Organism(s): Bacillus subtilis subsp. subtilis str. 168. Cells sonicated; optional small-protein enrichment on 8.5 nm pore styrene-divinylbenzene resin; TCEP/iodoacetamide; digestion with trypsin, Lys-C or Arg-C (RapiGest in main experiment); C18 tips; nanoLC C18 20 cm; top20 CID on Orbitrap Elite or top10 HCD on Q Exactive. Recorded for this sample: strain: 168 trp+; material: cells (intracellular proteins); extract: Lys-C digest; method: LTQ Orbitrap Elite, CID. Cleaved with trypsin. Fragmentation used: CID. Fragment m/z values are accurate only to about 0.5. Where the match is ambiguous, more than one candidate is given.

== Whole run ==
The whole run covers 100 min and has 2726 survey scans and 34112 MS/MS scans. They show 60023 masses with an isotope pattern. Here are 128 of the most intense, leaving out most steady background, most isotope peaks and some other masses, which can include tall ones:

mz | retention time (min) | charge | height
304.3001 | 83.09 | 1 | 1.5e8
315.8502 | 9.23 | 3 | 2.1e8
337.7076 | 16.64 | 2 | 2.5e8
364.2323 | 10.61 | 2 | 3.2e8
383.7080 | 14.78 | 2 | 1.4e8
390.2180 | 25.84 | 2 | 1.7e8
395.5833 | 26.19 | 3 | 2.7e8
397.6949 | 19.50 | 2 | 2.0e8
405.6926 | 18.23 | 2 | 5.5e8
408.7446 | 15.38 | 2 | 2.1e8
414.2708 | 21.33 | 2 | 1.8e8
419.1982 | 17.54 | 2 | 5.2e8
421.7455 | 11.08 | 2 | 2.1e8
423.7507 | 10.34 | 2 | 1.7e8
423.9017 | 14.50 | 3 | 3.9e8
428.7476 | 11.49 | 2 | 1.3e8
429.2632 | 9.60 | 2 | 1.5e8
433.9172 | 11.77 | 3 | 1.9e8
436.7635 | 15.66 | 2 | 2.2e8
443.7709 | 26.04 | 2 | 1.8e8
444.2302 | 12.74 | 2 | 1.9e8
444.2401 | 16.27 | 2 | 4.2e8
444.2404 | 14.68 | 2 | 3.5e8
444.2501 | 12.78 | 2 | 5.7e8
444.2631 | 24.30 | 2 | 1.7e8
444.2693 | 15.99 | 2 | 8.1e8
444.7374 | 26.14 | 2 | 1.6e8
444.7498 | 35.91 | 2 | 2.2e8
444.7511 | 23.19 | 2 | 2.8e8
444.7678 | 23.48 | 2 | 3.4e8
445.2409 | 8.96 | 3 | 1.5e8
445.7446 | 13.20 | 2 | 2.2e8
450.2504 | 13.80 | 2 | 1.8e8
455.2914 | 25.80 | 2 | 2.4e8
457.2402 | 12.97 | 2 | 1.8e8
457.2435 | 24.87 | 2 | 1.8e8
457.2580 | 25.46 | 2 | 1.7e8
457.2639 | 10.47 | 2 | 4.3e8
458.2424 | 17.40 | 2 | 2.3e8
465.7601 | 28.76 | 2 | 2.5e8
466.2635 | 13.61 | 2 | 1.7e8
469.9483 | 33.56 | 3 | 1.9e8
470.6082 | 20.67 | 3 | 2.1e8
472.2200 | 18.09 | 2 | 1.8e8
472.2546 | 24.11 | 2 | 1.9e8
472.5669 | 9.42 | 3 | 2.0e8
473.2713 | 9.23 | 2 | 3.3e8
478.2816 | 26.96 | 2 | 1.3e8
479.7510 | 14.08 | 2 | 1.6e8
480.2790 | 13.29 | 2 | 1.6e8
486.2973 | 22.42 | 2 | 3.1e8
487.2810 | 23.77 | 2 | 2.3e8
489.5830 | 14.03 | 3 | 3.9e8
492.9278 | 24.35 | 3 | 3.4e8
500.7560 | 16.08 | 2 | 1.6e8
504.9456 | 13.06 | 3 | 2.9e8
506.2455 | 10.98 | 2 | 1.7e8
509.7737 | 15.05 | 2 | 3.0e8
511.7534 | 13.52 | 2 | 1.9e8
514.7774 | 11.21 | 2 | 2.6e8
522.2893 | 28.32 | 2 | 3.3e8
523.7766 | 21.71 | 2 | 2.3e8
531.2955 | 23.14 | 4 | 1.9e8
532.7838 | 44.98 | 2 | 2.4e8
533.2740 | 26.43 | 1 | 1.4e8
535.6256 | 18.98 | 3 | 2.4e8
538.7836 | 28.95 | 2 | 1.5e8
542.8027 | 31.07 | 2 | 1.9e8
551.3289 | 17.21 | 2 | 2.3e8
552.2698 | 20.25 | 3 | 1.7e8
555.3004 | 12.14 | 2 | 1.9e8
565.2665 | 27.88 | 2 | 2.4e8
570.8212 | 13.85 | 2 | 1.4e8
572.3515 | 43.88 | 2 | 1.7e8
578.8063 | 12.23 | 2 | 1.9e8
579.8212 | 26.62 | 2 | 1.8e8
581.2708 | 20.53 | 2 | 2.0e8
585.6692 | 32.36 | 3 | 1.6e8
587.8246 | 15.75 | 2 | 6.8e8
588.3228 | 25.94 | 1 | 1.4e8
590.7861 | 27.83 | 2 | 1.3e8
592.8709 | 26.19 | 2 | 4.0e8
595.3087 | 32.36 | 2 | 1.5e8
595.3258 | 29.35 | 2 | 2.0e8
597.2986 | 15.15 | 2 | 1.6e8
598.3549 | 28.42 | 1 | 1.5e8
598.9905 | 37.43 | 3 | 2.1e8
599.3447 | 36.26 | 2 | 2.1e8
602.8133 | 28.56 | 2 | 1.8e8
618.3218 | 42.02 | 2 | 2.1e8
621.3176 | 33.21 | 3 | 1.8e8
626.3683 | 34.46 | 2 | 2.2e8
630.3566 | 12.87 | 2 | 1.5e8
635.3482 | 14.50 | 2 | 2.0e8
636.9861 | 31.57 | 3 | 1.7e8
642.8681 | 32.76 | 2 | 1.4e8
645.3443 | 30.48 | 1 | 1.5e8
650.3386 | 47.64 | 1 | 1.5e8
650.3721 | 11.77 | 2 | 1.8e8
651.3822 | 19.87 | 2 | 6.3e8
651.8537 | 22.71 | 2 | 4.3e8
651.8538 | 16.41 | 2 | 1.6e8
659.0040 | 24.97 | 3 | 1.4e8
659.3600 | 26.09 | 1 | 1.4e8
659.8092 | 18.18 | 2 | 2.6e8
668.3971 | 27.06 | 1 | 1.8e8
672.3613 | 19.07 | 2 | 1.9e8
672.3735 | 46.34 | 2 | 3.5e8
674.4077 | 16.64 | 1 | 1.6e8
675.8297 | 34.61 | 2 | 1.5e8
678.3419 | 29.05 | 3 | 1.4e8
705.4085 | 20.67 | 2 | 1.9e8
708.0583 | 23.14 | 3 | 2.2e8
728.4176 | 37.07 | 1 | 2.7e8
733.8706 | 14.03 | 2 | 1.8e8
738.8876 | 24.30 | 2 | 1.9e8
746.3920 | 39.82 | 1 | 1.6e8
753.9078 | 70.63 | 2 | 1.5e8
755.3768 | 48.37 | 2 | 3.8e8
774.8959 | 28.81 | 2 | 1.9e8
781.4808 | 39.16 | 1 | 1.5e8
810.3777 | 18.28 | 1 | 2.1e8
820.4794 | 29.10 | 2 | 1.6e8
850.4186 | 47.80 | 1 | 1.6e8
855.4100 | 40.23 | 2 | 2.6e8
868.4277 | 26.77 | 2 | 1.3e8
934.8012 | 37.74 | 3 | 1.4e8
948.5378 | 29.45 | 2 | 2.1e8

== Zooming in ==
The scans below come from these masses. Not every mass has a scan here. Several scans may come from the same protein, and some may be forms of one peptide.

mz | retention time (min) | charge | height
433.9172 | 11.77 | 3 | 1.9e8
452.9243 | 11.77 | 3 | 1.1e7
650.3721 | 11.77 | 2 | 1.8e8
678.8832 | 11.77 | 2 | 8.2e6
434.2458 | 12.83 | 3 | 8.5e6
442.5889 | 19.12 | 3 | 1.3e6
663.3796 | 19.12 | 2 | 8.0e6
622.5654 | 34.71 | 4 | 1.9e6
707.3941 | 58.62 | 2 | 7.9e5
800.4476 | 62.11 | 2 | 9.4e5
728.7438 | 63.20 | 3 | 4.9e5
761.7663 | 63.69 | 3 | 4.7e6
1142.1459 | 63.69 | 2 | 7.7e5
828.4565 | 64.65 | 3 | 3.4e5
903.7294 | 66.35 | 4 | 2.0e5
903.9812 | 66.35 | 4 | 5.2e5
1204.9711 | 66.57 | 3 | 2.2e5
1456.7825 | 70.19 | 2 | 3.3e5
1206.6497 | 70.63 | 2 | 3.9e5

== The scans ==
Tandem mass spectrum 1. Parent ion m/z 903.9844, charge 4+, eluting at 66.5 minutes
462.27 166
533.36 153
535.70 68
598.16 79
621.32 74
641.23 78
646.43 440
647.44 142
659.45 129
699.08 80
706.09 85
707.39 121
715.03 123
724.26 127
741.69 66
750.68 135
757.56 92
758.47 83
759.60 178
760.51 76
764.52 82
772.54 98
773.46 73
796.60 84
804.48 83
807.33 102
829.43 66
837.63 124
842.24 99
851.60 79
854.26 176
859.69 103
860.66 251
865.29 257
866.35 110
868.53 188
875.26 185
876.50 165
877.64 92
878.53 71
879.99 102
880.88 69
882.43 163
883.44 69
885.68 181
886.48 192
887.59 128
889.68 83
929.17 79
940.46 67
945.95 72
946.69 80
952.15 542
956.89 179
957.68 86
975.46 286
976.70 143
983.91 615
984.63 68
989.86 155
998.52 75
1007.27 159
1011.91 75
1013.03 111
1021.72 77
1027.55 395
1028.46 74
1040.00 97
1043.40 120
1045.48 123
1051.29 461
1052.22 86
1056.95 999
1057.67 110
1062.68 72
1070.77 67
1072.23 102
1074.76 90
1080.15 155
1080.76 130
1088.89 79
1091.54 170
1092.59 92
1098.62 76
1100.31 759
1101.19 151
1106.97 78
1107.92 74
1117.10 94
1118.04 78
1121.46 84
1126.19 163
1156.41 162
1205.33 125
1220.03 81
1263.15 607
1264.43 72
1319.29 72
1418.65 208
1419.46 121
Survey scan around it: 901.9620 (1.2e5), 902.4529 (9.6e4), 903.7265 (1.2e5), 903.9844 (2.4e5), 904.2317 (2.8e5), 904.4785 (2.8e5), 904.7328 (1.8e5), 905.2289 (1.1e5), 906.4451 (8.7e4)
Candidates, best first:
* AADELEKDGISAEVVDLRTVSPLDIDTIIASVEK at M+1: 90%
Ions assigned: 462.27 (y4), 533.36 (y5), 646.43 (y6), 647.44 (y6 iso1), 715.03 (b14++), 757.56 (b7), 759.60 (y7), 760.51 (y7 iso1), 764.52 (b15++), 860.66 (y8), 929.17 (y17++), 952.15 (b27+++), 956.89 (b18++), 975.46 (y9), 1007.27 (b19++), 1027.55 (b29+++), 1043.40 (y19++), 1051.29 (b30+++), 1056.95 (b20++), 1100.31 (b21++), 1205.33 (b23++), 1319.29 (b25++)

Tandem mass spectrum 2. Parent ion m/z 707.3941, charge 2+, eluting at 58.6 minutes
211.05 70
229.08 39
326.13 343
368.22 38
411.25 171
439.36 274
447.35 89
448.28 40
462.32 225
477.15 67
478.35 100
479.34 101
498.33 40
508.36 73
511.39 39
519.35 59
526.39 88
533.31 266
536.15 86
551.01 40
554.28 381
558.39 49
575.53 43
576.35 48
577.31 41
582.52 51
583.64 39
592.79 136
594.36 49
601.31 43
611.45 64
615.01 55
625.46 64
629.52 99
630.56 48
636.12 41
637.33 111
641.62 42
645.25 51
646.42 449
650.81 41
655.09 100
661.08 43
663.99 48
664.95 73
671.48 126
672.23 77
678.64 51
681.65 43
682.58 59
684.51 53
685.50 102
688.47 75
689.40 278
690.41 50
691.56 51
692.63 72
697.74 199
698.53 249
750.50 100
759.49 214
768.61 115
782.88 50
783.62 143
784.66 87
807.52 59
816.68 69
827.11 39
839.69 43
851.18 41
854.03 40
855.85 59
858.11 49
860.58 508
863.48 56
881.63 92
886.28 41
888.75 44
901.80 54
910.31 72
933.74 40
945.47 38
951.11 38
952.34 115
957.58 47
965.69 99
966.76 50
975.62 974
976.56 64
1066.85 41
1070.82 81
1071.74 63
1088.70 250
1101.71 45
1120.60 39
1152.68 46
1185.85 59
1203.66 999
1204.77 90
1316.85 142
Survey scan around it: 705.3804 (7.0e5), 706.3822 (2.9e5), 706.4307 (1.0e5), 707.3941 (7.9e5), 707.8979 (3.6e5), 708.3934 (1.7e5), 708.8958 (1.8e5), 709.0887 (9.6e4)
Candidates, best first:
* PLDIDTIIASVEK: 99%
Ions assigned: 326.13 (b3), 411.25 (a4), 439.36 (b4), 462.32 (y4), 479.34 (y9-H2O++), 526.39 (a5), 533.31 (y5), 554.28 (b5), 637.33 (b6-H2O), 646.42 (y6), 698.53 (prec-H2O++), 750.50 (b7-H2O), 759.49 (y7), 768.61 (b7), 860.58 (y8), 863.48 (b8-H2O), 881.63 (b8), 957.58 (y9-H2O), 975.62 (y9), 976.56 (y9 iso1), 1088.70 (y10), 1120.60 (b11-H2O), 1203.66 (y11), 1204.77 (y11 iso1), 1316.85 (y12)

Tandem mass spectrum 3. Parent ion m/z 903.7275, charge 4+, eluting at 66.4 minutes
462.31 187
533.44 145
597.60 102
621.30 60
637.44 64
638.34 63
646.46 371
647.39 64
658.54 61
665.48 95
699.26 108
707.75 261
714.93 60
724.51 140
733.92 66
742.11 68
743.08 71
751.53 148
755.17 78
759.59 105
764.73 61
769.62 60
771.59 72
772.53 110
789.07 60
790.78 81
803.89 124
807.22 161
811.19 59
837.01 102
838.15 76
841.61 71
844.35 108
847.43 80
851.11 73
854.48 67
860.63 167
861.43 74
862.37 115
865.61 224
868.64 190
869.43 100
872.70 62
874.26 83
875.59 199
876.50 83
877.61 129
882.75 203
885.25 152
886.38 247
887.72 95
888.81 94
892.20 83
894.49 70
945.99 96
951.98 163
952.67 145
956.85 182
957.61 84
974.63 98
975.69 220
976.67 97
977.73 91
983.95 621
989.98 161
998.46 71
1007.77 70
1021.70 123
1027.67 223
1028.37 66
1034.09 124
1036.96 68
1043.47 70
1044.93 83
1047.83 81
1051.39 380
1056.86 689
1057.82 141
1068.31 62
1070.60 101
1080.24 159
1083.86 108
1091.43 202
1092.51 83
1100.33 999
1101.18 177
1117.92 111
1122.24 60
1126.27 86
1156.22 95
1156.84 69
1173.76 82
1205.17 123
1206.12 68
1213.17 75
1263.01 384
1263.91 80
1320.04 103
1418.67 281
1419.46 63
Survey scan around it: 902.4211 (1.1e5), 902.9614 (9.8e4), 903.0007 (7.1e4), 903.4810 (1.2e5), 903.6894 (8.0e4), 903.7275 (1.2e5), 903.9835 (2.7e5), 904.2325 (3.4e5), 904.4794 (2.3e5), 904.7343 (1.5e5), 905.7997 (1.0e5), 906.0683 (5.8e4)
Relative to scan 2, the neutral mass is about 2198.11 Da heavier. Recurring here: that scan's y4, y5, y6, y7, y8 and y9.
Candidates, best first:
* AADELEKDGISAEVVDLRTVSPLDIDTIIASVEK: 99%
Ions assigned: 462.31 (y4), 533.44 (y5), 646.46 (y6), 647.39 (y6 iso1), 665.48 (b13++), 714.93 (b14++), 759.59 (y7), 851.11 (y16++), 854.48 (b8-H2O), 860.63 (y8), 956.85 (b18++), 975.69 (y9), 976.67 (y9 iso1), 1056.86 (b20++), 1100.33 (b21++), 1205.17 (b23++), 1263.01 (b24++)

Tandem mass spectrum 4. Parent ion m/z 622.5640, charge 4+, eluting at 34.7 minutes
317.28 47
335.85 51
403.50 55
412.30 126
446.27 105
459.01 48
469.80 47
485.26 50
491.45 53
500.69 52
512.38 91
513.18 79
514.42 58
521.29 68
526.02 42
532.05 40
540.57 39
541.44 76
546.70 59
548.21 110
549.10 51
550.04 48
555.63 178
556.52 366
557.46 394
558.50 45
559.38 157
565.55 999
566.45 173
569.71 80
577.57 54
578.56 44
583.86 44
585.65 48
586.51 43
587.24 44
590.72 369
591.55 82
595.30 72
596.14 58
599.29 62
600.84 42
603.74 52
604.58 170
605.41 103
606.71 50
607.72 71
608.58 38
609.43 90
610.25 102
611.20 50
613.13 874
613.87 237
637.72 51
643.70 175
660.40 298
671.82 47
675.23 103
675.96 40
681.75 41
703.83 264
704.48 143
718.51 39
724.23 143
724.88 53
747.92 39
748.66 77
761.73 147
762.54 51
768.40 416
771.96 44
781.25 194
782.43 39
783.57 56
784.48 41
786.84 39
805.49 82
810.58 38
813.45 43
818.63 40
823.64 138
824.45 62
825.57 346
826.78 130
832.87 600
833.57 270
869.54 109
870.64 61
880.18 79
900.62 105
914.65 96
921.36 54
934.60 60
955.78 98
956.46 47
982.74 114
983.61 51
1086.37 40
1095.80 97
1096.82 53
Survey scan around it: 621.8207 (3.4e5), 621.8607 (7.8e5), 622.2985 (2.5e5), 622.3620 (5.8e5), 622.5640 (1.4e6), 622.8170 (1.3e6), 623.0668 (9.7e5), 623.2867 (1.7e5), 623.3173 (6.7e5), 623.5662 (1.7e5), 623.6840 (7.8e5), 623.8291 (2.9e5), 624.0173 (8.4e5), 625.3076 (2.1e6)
Candidates, best first:
* LYRSFR(+0.98)QEVPEEEYTIELGK: 45%
* LYR(+0.98)SFRQEVPEEEYTIELGK: 35%
Ions assigned under the best match: 317.28 (y3), 412.30 (y7++), 446.27 (y4), 559.38 (y5), 590.72 (b9++), 610.25 (b14+++), 660.40 (y6), 703.83 (y12++ or b11++), 768.40 (y13++ or b12++), 781.25 (b19+++), 805.49 (y7-H2O), 823.64 (y7 or y14-H2O++), 832.87 (b13++ or y14++), 914.65 (b14++)

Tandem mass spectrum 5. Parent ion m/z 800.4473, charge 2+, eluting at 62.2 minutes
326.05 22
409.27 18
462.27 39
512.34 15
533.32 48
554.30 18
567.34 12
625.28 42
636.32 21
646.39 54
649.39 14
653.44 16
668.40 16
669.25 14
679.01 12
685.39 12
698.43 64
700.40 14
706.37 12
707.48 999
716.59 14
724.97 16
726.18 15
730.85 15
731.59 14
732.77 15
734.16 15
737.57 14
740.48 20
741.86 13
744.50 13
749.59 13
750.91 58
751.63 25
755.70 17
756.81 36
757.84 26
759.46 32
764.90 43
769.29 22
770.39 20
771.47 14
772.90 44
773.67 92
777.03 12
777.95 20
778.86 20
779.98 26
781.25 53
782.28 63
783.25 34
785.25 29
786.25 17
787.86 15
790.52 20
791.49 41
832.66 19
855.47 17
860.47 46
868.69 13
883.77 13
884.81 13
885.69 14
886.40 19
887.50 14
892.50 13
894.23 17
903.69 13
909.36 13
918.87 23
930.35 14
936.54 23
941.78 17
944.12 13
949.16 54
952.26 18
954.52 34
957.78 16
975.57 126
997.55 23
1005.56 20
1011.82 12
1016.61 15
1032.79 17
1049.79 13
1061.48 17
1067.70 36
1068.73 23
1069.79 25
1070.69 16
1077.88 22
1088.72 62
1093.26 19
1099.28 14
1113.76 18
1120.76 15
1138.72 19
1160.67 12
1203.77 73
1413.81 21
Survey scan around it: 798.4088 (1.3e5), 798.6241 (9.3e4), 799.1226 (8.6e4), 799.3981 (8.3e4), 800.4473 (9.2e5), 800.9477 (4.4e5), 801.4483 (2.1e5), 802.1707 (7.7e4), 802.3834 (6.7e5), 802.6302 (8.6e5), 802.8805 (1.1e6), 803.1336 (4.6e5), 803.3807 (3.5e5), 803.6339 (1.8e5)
Compared with scan 2, the neutral mass is about 186.11 Da heavier. Shared peaks include scan 2's y4, y5, y6, y7, y8, y9, y10 and y11. Shifted by that mass: scan 2's b4 to 625.28 (b6 here), b7 to 954.52 (b9 here), b8 to 1067.70 (b10 here).
Candidates, best first:
* VSPLDIDTIIASVEK: 99%
Ions assigned: 462.27 (y4), 533.32 (y5), 625.28 (b6), 646.39 (y6), 707.48 (y13++), 750.91 (y14++), 759.46 (y7), 791.49 (prec-H2O++), 860.47 (y8), 936.54 (b9-H2O), 954.52 (b9), 975.57 (y9), 1067.70 (b10), 1068.73 (b10 iso1), 1088.72 (y10), 1203.77 (y11), 1413.81 (y13)

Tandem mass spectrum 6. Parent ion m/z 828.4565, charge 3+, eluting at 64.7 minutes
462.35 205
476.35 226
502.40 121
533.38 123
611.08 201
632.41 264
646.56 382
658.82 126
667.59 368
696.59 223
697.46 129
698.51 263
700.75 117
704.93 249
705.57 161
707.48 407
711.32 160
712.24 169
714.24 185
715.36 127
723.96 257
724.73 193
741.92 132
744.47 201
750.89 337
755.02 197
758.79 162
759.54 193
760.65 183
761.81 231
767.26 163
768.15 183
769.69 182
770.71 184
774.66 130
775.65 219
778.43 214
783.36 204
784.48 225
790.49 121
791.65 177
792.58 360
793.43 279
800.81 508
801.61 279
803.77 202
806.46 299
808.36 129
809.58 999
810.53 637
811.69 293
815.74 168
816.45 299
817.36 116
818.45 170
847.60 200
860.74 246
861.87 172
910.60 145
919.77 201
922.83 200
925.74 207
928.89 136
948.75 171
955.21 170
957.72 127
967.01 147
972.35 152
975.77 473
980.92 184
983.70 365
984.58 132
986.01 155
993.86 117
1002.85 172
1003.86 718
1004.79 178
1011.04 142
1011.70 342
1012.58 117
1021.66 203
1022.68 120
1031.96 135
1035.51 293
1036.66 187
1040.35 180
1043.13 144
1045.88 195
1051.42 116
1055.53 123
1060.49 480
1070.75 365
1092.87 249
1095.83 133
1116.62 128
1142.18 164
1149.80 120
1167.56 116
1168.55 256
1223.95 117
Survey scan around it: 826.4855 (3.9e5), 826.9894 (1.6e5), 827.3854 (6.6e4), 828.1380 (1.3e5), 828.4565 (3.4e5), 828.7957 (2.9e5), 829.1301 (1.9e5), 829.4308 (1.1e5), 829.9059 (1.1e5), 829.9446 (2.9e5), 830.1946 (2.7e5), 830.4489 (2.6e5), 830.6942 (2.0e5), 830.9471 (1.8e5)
Against scan 5, this peptide measures about 883.47 Da heavier. Shared peaks include that scan's y4, y5, y6, y7, y8, y9, y13++ and y14++.
Candidates, best first:
* AEVVDLRTVSPLDIDTIIASVEK: 99%
Ions assigned: 462.35 (y4), 533.38 (y5), 646.56 (y6), 698.51 (b13++ or y13-H2O++), 707.48 (y13++), 750.89 (y14++), 755.02 (b14++), 759.54 (y7), 800.81 (y15++), 860.74 (y8), 861.87 (y8 iso1), 919.77 (b17++), 975.77 (y9), 983.70 (b9), 984.58 (b9 iso1), 1011.70 (b19++), 1070.75 (b10), 1092.87 (y20++)

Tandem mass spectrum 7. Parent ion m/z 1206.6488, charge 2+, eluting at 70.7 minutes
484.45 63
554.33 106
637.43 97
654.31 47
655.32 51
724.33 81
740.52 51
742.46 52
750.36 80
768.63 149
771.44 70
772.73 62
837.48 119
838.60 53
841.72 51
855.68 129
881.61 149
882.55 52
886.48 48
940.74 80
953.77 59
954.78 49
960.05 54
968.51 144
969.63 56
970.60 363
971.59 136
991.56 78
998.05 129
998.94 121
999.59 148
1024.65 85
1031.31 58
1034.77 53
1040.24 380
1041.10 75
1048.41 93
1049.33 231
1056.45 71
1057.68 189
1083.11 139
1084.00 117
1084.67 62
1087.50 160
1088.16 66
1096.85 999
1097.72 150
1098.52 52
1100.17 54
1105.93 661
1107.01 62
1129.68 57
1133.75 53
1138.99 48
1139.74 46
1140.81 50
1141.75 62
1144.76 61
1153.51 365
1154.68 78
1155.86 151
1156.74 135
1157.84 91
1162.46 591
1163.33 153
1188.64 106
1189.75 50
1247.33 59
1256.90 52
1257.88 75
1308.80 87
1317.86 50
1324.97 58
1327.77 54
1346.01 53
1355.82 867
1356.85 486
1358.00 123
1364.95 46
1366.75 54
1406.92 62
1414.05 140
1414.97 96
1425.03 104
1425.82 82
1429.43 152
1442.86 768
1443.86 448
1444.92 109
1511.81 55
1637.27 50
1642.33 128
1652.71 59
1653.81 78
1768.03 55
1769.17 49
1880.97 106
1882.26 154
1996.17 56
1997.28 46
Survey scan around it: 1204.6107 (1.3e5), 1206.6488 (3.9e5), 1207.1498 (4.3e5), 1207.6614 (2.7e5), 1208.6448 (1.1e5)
Candidates, best first:
* DGISAEVVDLRTVSPLDIDTIIA: 99%
Ions assigned: 654.31 (b7-H2O), 742.46 (y7-H2O), 771.44 (b8), 886.48 (b9), 970.60 (y9), 999.59 (b10), 1040.24 (b20-H2O++), 1049.33 (b20++), 1057.68 (y10), 1096.85 (b21-H2O++), 1105.93 (b21++), 1156.74 (y11), 1157.84 (y11 iso1), 1162.46 (b22++), 1257.88 (y12), 1327.77 (a13), 1355.82 (b13), 1356.85 (b13 iso1), 1414.05 (y13), 1414.97 (y13 iso1), 1442.86 (b14), 1443.86 (b14 iso1), 1768.03 (b17), 1769.17 (b17 iso1), 1880.97 (b18), 1996.17 (b19), 1997.28 (b19 iso1)

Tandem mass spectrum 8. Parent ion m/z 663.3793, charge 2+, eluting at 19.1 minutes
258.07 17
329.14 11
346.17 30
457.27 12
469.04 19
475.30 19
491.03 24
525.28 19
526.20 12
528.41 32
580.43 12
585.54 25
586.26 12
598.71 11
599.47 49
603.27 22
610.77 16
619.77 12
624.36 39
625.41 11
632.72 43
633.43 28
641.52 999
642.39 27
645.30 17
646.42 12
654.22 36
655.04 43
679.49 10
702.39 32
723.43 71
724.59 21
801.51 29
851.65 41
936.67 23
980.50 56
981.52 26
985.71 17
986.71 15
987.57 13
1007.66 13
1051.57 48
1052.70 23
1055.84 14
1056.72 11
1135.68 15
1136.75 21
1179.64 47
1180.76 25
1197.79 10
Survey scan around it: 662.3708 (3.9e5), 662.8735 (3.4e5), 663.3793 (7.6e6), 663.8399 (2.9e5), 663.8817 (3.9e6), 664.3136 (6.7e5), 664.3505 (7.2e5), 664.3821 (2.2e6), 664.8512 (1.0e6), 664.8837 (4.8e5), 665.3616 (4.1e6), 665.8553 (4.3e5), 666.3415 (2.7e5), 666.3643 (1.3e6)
Candidates, best first:
* (+26.02)-TGRAIVVQEAQK: 85%
Ions assigned: 346.17 (y3), 603.27 (y5), 624.36 (b6), 625.41 (b6 iso1), 702.39 (y6), 723.43 (b7), 724.59 (b7 iso1), 801.51 (y7), 980.50 (b9), 981.52 (b9 iso1), 1051.57 (b10), 1052.70 (b10 iso1), 1179.64 (b11)

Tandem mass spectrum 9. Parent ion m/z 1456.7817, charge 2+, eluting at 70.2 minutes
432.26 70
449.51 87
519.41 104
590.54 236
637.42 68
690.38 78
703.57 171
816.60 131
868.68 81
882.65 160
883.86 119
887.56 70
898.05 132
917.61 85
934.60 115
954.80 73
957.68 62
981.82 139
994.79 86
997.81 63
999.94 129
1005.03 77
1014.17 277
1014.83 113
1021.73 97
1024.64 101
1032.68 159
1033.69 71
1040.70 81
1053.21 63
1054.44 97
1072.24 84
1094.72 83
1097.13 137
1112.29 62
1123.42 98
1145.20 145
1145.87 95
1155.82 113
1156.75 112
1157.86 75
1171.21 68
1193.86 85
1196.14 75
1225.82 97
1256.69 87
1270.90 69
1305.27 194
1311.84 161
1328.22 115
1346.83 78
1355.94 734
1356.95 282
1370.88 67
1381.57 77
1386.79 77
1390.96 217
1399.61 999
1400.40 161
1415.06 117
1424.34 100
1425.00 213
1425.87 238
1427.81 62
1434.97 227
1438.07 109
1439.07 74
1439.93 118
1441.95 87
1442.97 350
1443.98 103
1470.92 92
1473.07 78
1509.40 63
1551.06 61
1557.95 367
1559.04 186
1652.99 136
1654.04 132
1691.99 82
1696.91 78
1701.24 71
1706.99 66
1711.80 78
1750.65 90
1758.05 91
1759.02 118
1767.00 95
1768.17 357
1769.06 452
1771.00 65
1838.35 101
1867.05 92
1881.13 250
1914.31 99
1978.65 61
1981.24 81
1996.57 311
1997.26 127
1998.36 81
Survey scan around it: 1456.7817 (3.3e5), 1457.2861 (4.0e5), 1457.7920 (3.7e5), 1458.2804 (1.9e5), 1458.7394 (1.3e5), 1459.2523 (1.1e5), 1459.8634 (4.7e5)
Against scan 7, this peptide measures about 500.27 Da heavier. The peaks in common include that scan's b13, b14, b17 and b18. Shifted by that mass: that scan's y9 to 1470.92 (y13 here), y10 to 1557.95 (y14 here), y12 to 1758.05 (y16 here), y13 to 1914.31 (y17 here).
Candidates, best first:
* DGISAEVVDLRTVSPLDIDTIIASVE(+57.02)K: 70%
Ions assigned: 432.26 (y3), 519.41 (y4), 590.54 (y5), 703.57 (y6), 816.60 (y7), 868.68 (b9-H2O), 917.61 (y8), 957.68 (y17++), 981.82 (b10-H2O), 1014.17 (y18++), 1032.68 (y9), 1033.69 (y9 iso1), 1112.29 (y20-H2O++), 1145.87 (y10), 1155.82 (b11), 1256.69 (b12), 1270.90 (y23++), 1355.94 (b13), 1356.95 (b13 iso1), 1370.88 (y25++), 1399.61 (y26++), 1425.00 (b14-H2O), 1425.87 (b14-NH3), 1442.97 (b14), 1443.98 (b14 iso1), 1470.92 (y13), 1557.95 (y14), 1559.04 (y14 iso1), 1652.99 (b16), 1654.04 (b16 iso1), 1758.05 (y16), 1759.02 (y16 iso1), 1768.17 (b17), 1769.06 (b17 iso1), 1881.13 (b18), 1914.31 (y17)

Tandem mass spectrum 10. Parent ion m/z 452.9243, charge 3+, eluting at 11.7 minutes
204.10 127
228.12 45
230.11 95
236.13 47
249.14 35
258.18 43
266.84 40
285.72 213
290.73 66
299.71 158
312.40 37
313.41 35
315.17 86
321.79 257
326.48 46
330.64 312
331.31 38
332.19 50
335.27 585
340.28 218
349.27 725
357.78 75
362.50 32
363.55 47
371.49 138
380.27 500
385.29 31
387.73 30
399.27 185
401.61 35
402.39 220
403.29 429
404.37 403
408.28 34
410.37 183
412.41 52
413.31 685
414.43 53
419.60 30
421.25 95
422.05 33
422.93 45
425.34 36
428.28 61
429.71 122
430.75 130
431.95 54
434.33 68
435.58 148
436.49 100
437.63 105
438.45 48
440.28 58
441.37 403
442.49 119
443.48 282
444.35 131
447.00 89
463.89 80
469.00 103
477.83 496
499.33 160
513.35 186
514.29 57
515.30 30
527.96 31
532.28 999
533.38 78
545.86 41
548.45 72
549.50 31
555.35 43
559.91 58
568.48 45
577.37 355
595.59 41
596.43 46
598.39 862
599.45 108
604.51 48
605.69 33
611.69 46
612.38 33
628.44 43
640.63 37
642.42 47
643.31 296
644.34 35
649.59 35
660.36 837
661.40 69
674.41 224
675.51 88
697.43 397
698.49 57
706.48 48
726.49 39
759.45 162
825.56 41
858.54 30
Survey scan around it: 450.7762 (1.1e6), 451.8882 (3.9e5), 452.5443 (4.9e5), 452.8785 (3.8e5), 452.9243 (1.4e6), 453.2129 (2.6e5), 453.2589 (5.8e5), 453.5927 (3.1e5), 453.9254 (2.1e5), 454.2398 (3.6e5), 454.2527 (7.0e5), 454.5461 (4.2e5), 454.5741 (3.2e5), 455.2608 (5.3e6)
Candidates, best first: unidentified

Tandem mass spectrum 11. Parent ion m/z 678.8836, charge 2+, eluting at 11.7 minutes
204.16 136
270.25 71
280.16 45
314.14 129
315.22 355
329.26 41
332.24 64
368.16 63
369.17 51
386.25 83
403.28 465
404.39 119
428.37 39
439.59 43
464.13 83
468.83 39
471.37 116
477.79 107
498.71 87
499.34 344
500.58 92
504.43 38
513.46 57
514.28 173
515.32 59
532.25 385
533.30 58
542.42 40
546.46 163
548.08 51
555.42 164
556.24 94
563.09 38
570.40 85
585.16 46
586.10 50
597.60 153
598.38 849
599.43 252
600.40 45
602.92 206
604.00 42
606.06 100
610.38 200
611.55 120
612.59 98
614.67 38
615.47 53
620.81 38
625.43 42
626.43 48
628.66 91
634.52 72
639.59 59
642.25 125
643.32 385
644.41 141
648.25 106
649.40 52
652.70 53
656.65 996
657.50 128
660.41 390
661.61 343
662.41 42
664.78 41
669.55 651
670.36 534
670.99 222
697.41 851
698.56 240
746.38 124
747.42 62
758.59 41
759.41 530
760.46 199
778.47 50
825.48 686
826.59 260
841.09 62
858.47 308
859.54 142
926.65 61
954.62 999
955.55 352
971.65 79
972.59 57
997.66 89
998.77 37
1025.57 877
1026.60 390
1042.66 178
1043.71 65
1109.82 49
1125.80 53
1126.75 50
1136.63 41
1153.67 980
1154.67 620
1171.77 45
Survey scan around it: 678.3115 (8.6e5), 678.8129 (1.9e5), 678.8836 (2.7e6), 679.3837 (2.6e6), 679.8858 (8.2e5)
Candidates, best first: none found

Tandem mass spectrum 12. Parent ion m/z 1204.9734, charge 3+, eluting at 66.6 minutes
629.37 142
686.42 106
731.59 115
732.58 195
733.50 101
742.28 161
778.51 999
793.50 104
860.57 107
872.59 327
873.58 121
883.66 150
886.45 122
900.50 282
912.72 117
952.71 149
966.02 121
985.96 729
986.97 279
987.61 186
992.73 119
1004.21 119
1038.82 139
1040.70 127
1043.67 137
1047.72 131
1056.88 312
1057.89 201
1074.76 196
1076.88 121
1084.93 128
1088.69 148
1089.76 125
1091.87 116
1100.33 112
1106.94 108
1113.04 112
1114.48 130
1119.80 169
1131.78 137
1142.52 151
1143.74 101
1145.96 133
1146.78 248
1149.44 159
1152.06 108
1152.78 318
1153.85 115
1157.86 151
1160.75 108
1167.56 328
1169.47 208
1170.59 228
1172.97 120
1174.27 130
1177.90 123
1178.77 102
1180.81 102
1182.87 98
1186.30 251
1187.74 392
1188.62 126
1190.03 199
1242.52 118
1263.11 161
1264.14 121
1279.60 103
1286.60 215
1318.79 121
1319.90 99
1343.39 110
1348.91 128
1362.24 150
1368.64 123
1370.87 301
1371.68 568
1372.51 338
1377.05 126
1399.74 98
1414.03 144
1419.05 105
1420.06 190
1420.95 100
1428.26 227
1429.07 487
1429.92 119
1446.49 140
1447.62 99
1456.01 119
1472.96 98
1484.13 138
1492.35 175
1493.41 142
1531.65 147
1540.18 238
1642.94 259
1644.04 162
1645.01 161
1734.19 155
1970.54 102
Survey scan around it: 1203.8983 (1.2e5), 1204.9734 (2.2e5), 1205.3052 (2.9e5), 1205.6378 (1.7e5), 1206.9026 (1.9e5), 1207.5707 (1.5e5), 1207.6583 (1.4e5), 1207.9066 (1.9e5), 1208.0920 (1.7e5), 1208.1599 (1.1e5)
Candidates, best first:
* AADELEKDGISAEVVDLRTVSPLDIDTIIASVEK at M+1: 90%
Ions assigned: 629.37 (b6), 860.57 (y8), 872.59 (b8), 873.58 (b8 iso1), 985.96 (y18++), 1056.88 (b20++), 1088.69 (y10), 1089.76 (y10 iso1), 1100.33 (b21++), 1142.52 (y21++), 1242.52 (y23++), 1263.11 (b24++), 1370.87 (y26++), 1377.05 (b26++), 1414.03 (y13), 1642.94 (b16), 1644.04 (b16 iso1)

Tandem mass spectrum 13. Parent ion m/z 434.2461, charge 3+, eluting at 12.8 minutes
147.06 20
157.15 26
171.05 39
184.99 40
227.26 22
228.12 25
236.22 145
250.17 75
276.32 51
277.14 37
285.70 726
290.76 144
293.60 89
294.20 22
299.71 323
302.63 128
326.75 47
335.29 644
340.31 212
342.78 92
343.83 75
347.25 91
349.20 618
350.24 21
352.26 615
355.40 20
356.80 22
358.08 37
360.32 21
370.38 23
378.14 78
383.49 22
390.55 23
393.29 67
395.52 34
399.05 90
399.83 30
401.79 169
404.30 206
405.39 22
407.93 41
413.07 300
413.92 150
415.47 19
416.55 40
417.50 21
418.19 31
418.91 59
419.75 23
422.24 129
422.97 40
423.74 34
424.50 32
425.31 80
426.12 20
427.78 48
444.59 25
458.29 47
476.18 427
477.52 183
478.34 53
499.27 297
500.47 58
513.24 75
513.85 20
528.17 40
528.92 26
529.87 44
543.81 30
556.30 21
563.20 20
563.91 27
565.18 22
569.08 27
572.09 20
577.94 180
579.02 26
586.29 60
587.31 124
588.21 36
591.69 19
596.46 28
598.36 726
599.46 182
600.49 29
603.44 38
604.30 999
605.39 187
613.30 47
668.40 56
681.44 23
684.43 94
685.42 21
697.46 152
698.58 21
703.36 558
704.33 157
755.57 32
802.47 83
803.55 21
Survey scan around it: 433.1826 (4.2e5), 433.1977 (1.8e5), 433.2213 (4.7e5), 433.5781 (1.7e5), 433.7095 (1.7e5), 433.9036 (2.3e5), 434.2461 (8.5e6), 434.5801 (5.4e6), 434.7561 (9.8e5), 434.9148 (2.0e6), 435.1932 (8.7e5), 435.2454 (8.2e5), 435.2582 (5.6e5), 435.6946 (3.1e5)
Candidates, best first:
* TGRAIVVQEAQ(+0.98)K: 99%
Ions assigned: 290.76 (b6-H2O++), 299.71 (b6++), 302.63 (y5++), 340.31 (b7-H2O++), 347.25 (y3), 349.20 (b7++), 352.26 (y6++), 401.79 (y7++), 404.30 (b8-H2O++), 413.07 (b8++), 476.18 (y4), 499.27 (b5), 500.47 (b5 iso1), 577.94 (b11++), 586.29 (y5-H2O), 587.31 (y5-NH3), 588.21 (y5-NH3 iso1), 598.36 (b6), 599.46 (b6 iso1), 604.30 (y5), 605.39 (y5 iso1), 697.46 (b7), 698.58 (b7 iso1), 703.36 (y6), 704.33 (y6 iso1), 802.47 (y7), 803.55 (y7 iso1)

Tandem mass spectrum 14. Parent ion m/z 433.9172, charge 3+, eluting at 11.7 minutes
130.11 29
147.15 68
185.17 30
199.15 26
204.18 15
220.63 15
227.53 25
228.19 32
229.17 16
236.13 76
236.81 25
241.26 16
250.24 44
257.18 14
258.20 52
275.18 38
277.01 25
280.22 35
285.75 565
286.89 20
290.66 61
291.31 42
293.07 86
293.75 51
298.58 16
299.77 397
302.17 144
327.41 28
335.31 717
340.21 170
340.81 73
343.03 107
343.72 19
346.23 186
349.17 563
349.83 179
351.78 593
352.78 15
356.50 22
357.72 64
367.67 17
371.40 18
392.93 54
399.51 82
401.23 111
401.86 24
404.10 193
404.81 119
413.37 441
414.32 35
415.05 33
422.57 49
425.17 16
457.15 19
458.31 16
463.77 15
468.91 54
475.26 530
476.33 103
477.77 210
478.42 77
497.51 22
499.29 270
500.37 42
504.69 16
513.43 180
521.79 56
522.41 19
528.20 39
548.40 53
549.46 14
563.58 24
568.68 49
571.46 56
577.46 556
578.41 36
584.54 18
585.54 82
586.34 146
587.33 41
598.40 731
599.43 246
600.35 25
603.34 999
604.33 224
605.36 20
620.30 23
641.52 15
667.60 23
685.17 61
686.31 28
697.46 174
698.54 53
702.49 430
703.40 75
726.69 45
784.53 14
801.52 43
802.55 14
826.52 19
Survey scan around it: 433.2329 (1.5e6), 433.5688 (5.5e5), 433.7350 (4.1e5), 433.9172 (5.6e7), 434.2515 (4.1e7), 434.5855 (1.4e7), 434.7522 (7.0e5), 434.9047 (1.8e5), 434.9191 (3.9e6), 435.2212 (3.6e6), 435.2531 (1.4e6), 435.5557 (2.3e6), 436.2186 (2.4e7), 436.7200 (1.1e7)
Compared with scan 13, the neutral mass is about 0.99 Da lighter. Shared peaks include that scan's b6, b6++, b7, b7++, b8++, b11++, y5++ and y6++.
Candidates, best first:
* TGRAIVVQEAQK: 99%
Ions assigned: 130.11 (y1-NH3), 147.15 (y1), 258.20 (y2-NH3), 275.18 (y2), 299.77 (b6++), 302.17 (y5++), 340.21 (b7-H2O++), 346.23 (y3), 349.17 (b7++), 351.78 (y6++), 401.23 (y7++), 413.37 (b8++), 475.26 (y4), 476.33 (y4 iso1), 477.77 (b9++), 499.29 (b5), 500.37 (b5 iso1), 513.43 (b10++), 571.46 (y10++), 577.46 (b11++), 586.34 (y5-NH3), 587.33 (y5-NH3 iso1), 598.40 (b6), 599.43 (b6 iso1), 603.34 (y5), 604.33 (y5 iso1), 697.46 (b7), 698.54 (b7 iso1), 702.49 (y6), 703.40 (y6 iso1), 801.52 (y7), 802.55 (y7 iso1)

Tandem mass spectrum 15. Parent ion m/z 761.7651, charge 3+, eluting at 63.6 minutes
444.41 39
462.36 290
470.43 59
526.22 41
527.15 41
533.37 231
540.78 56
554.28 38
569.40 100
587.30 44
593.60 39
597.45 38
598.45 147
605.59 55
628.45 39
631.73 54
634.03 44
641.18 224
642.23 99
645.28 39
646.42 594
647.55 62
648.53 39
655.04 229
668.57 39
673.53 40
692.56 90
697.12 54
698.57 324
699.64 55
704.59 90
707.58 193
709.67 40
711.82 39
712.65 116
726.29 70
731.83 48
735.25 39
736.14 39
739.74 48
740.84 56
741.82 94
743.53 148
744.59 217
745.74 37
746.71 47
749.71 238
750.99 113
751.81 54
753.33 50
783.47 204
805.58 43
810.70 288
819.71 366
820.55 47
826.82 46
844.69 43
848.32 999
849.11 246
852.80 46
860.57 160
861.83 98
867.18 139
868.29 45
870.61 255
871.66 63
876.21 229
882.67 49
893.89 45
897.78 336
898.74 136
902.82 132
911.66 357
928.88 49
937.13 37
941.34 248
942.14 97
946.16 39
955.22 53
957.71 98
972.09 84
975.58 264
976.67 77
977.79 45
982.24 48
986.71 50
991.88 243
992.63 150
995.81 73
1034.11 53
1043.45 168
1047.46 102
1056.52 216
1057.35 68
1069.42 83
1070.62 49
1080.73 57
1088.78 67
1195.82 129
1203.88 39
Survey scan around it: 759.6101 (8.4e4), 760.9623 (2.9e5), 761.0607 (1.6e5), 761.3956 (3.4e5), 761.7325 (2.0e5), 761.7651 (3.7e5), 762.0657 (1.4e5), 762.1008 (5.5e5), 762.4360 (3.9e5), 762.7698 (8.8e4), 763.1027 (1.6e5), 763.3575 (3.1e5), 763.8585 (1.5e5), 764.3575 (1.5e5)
Compared with scan 6, the neutral mass is about 200.07 Da lighter. Shared peaks include that scan's y4, y5, y6, y8, y9, y13++ and y14++. Moved by the same mass, divided by the ion's charge: scan 6's b9 to 783.47 (b7 here), b10 to 870.61 (b8 here), b14++ to 655.04 (b12++ here), b17++ to 819.71 (b15++ here), b19++ to 911.66 (b17++ here).
Candidates, best first:
* VVDLRTVSPLDIDTIIASVEK: 99%
Ions assigned: 462.36 (y4), 533.37 (y5), 598.45 (b11++), 628.45 (y6-H2O), 646.42 (y6), 647.55 (y6 iso1), 655.04 (b12++), 698.57 (y13-H2O++), 707.58 (y13++), 712.65 (b13++), 750.99 (y14++), 783.47 (b7), 810.70 (b15-H2O++), 819.71 (b15++), 860.57 (y8), 867.18 (b16-H2O++), 870.61 (b8), 871.66 (b8 iso1), 876.21 (b16++), 911.66 (b17++), 975.58 (y9), 976.67 (y9 iso1), 1043.45 (y19++), 1069.42 (b20++), 1080.73 (b10), 1195.82 (b11)

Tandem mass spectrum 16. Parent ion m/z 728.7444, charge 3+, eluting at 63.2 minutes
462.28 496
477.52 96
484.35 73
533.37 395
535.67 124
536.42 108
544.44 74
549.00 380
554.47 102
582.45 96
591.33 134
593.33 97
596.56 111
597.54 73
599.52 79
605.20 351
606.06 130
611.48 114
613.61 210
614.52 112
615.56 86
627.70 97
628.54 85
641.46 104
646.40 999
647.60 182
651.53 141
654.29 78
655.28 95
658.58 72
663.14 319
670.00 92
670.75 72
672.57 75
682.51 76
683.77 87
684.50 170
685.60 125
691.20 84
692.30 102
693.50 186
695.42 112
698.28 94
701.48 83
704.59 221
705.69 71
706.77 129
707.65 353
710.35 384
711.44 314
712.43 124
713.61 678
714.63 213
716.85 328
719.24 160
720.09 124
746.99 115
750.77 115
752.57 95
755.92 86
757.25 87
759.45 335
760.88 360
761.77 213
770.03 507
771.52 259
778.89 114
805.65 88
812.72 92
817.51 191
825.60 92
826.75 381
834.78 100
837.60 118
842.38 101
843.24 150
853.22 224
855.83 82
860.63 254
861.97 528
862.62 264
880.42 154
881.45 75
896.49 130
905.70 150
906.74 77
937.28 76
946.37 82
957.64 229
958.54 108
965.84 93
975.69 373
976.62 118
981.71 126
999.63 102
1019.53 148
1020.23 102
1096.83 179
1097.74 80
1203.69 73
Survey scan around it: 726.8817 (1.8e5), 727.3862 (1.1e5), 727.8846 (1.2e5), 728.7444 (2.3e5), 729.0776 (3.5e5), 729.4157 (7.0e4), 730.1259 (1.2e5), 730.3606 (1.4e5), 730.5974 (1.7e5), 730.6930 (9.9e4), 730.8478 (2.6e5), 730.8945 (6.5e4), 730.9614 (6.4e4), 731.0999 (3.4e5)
Compared with scan 15, this peptide measures about 99.06 Da lighter. Recurring here: that scan's y4, y5, y6, y8, y9 and y13++. Moved by the same mass, divided by the ion's charge: that scan's b7 to 684.50 (b6 here), b8 to 771.52 (b7 here), b10 to 981.71 (b9 here), b11++ to 549.00 (b10++ here), b12++ to 605.20 (b11++ here).
Candidates, best first:
* VDLRTVSPLDIDTIIASVEK: 99%
Ions assigned: 462.28 (y4), 484.35 (b4), 533.37 (y5), 549.00 (b10++), 605.20 (b11++), 646.40 (y6), 663.14 (b12++), 684.50 (b6), 707.65 (y13++), 713.61 (b13++), 759.45 (y7), 770.03 (b14++), 771.52 (b7), 826.75 (b15++), 860.63 (y8), 861.97 (b16++), 905.70 (b17++), 975.69 (y9), 976.62 (y9 iso1), 981.71 (b9), 1203.69 (y11)

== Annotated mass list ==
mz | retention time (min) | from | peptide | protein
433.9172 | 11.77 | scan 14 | TGRAIVVQEAQK | pdhB
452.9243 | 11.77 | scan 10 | not assigned | -
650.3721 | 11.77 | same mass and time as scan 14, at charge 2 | TGRAIVVQEAQK | pdhB
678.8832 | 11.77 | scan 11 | not assigned | -
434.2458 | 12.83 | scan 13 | TGRAIVVQEAQ(+0.98)K | pdhB
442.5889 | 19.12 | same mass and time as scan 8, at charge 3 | (+26.02)-TGRAIVVQEAQK | pdhB
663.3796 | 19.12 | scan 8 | (+26.02)-TGRAIVVQEAQK | pdhB
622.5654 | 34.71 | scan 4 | LYRSFR(+0.98)QEVPEEEYTIELGK (site uncertain) | pdhB
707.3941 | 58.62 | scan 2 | PLDIDTIIASVEK | pdhB
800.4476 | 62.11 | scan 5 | VSPLDIDTIIASVEK | pdhB
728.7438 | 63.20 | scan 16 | VDLRTVSPLDIDTIIASVEK | pdhB
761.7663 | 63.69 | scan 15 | VVDLRTVSPLDIDTIIASVEK | pdhB
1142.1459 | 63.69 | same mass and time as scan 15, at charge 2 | VVDLRTVSPLDIDTIIASVEK | pdhB
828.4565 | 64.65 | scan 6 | AEVVDLRTVSPLDIDTIIASVEK | pdhB
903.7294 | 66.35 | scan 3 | AADELEKDGISAEVVDLRTVSPLDIDTIIASVEK | pdhB
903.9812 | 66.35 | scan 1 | AADELEKDGISAEVVDLRTVSPLDIDTIIASVEK at M+1 | pdhB
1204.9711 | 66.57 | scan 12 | AADELEKDGISAEVVDLRTVSPLDIDTIIASVEK at M+1 | pdhB
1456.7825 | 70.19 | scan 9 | DGISAEVVDLRTVSPLDIDTIIASVE(+57.02)K (uncertain) | pdhB, if the peptide is right
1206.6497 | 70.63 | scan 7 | DGISAEVVDLRTVSPLDIDTIIA | pdhB

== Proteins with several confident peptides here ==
- Scans 1, 2, 3, 4, 5, 6, 7, 8, 12, 13, 14, 15 and 16: 9 peptides of Pyruvate dehydrogenase E1 component subunit beta (pdhB, P21882). These scans cover residues 176-195 and 220-265 of its 325 residues. Scan 9 may belong here too.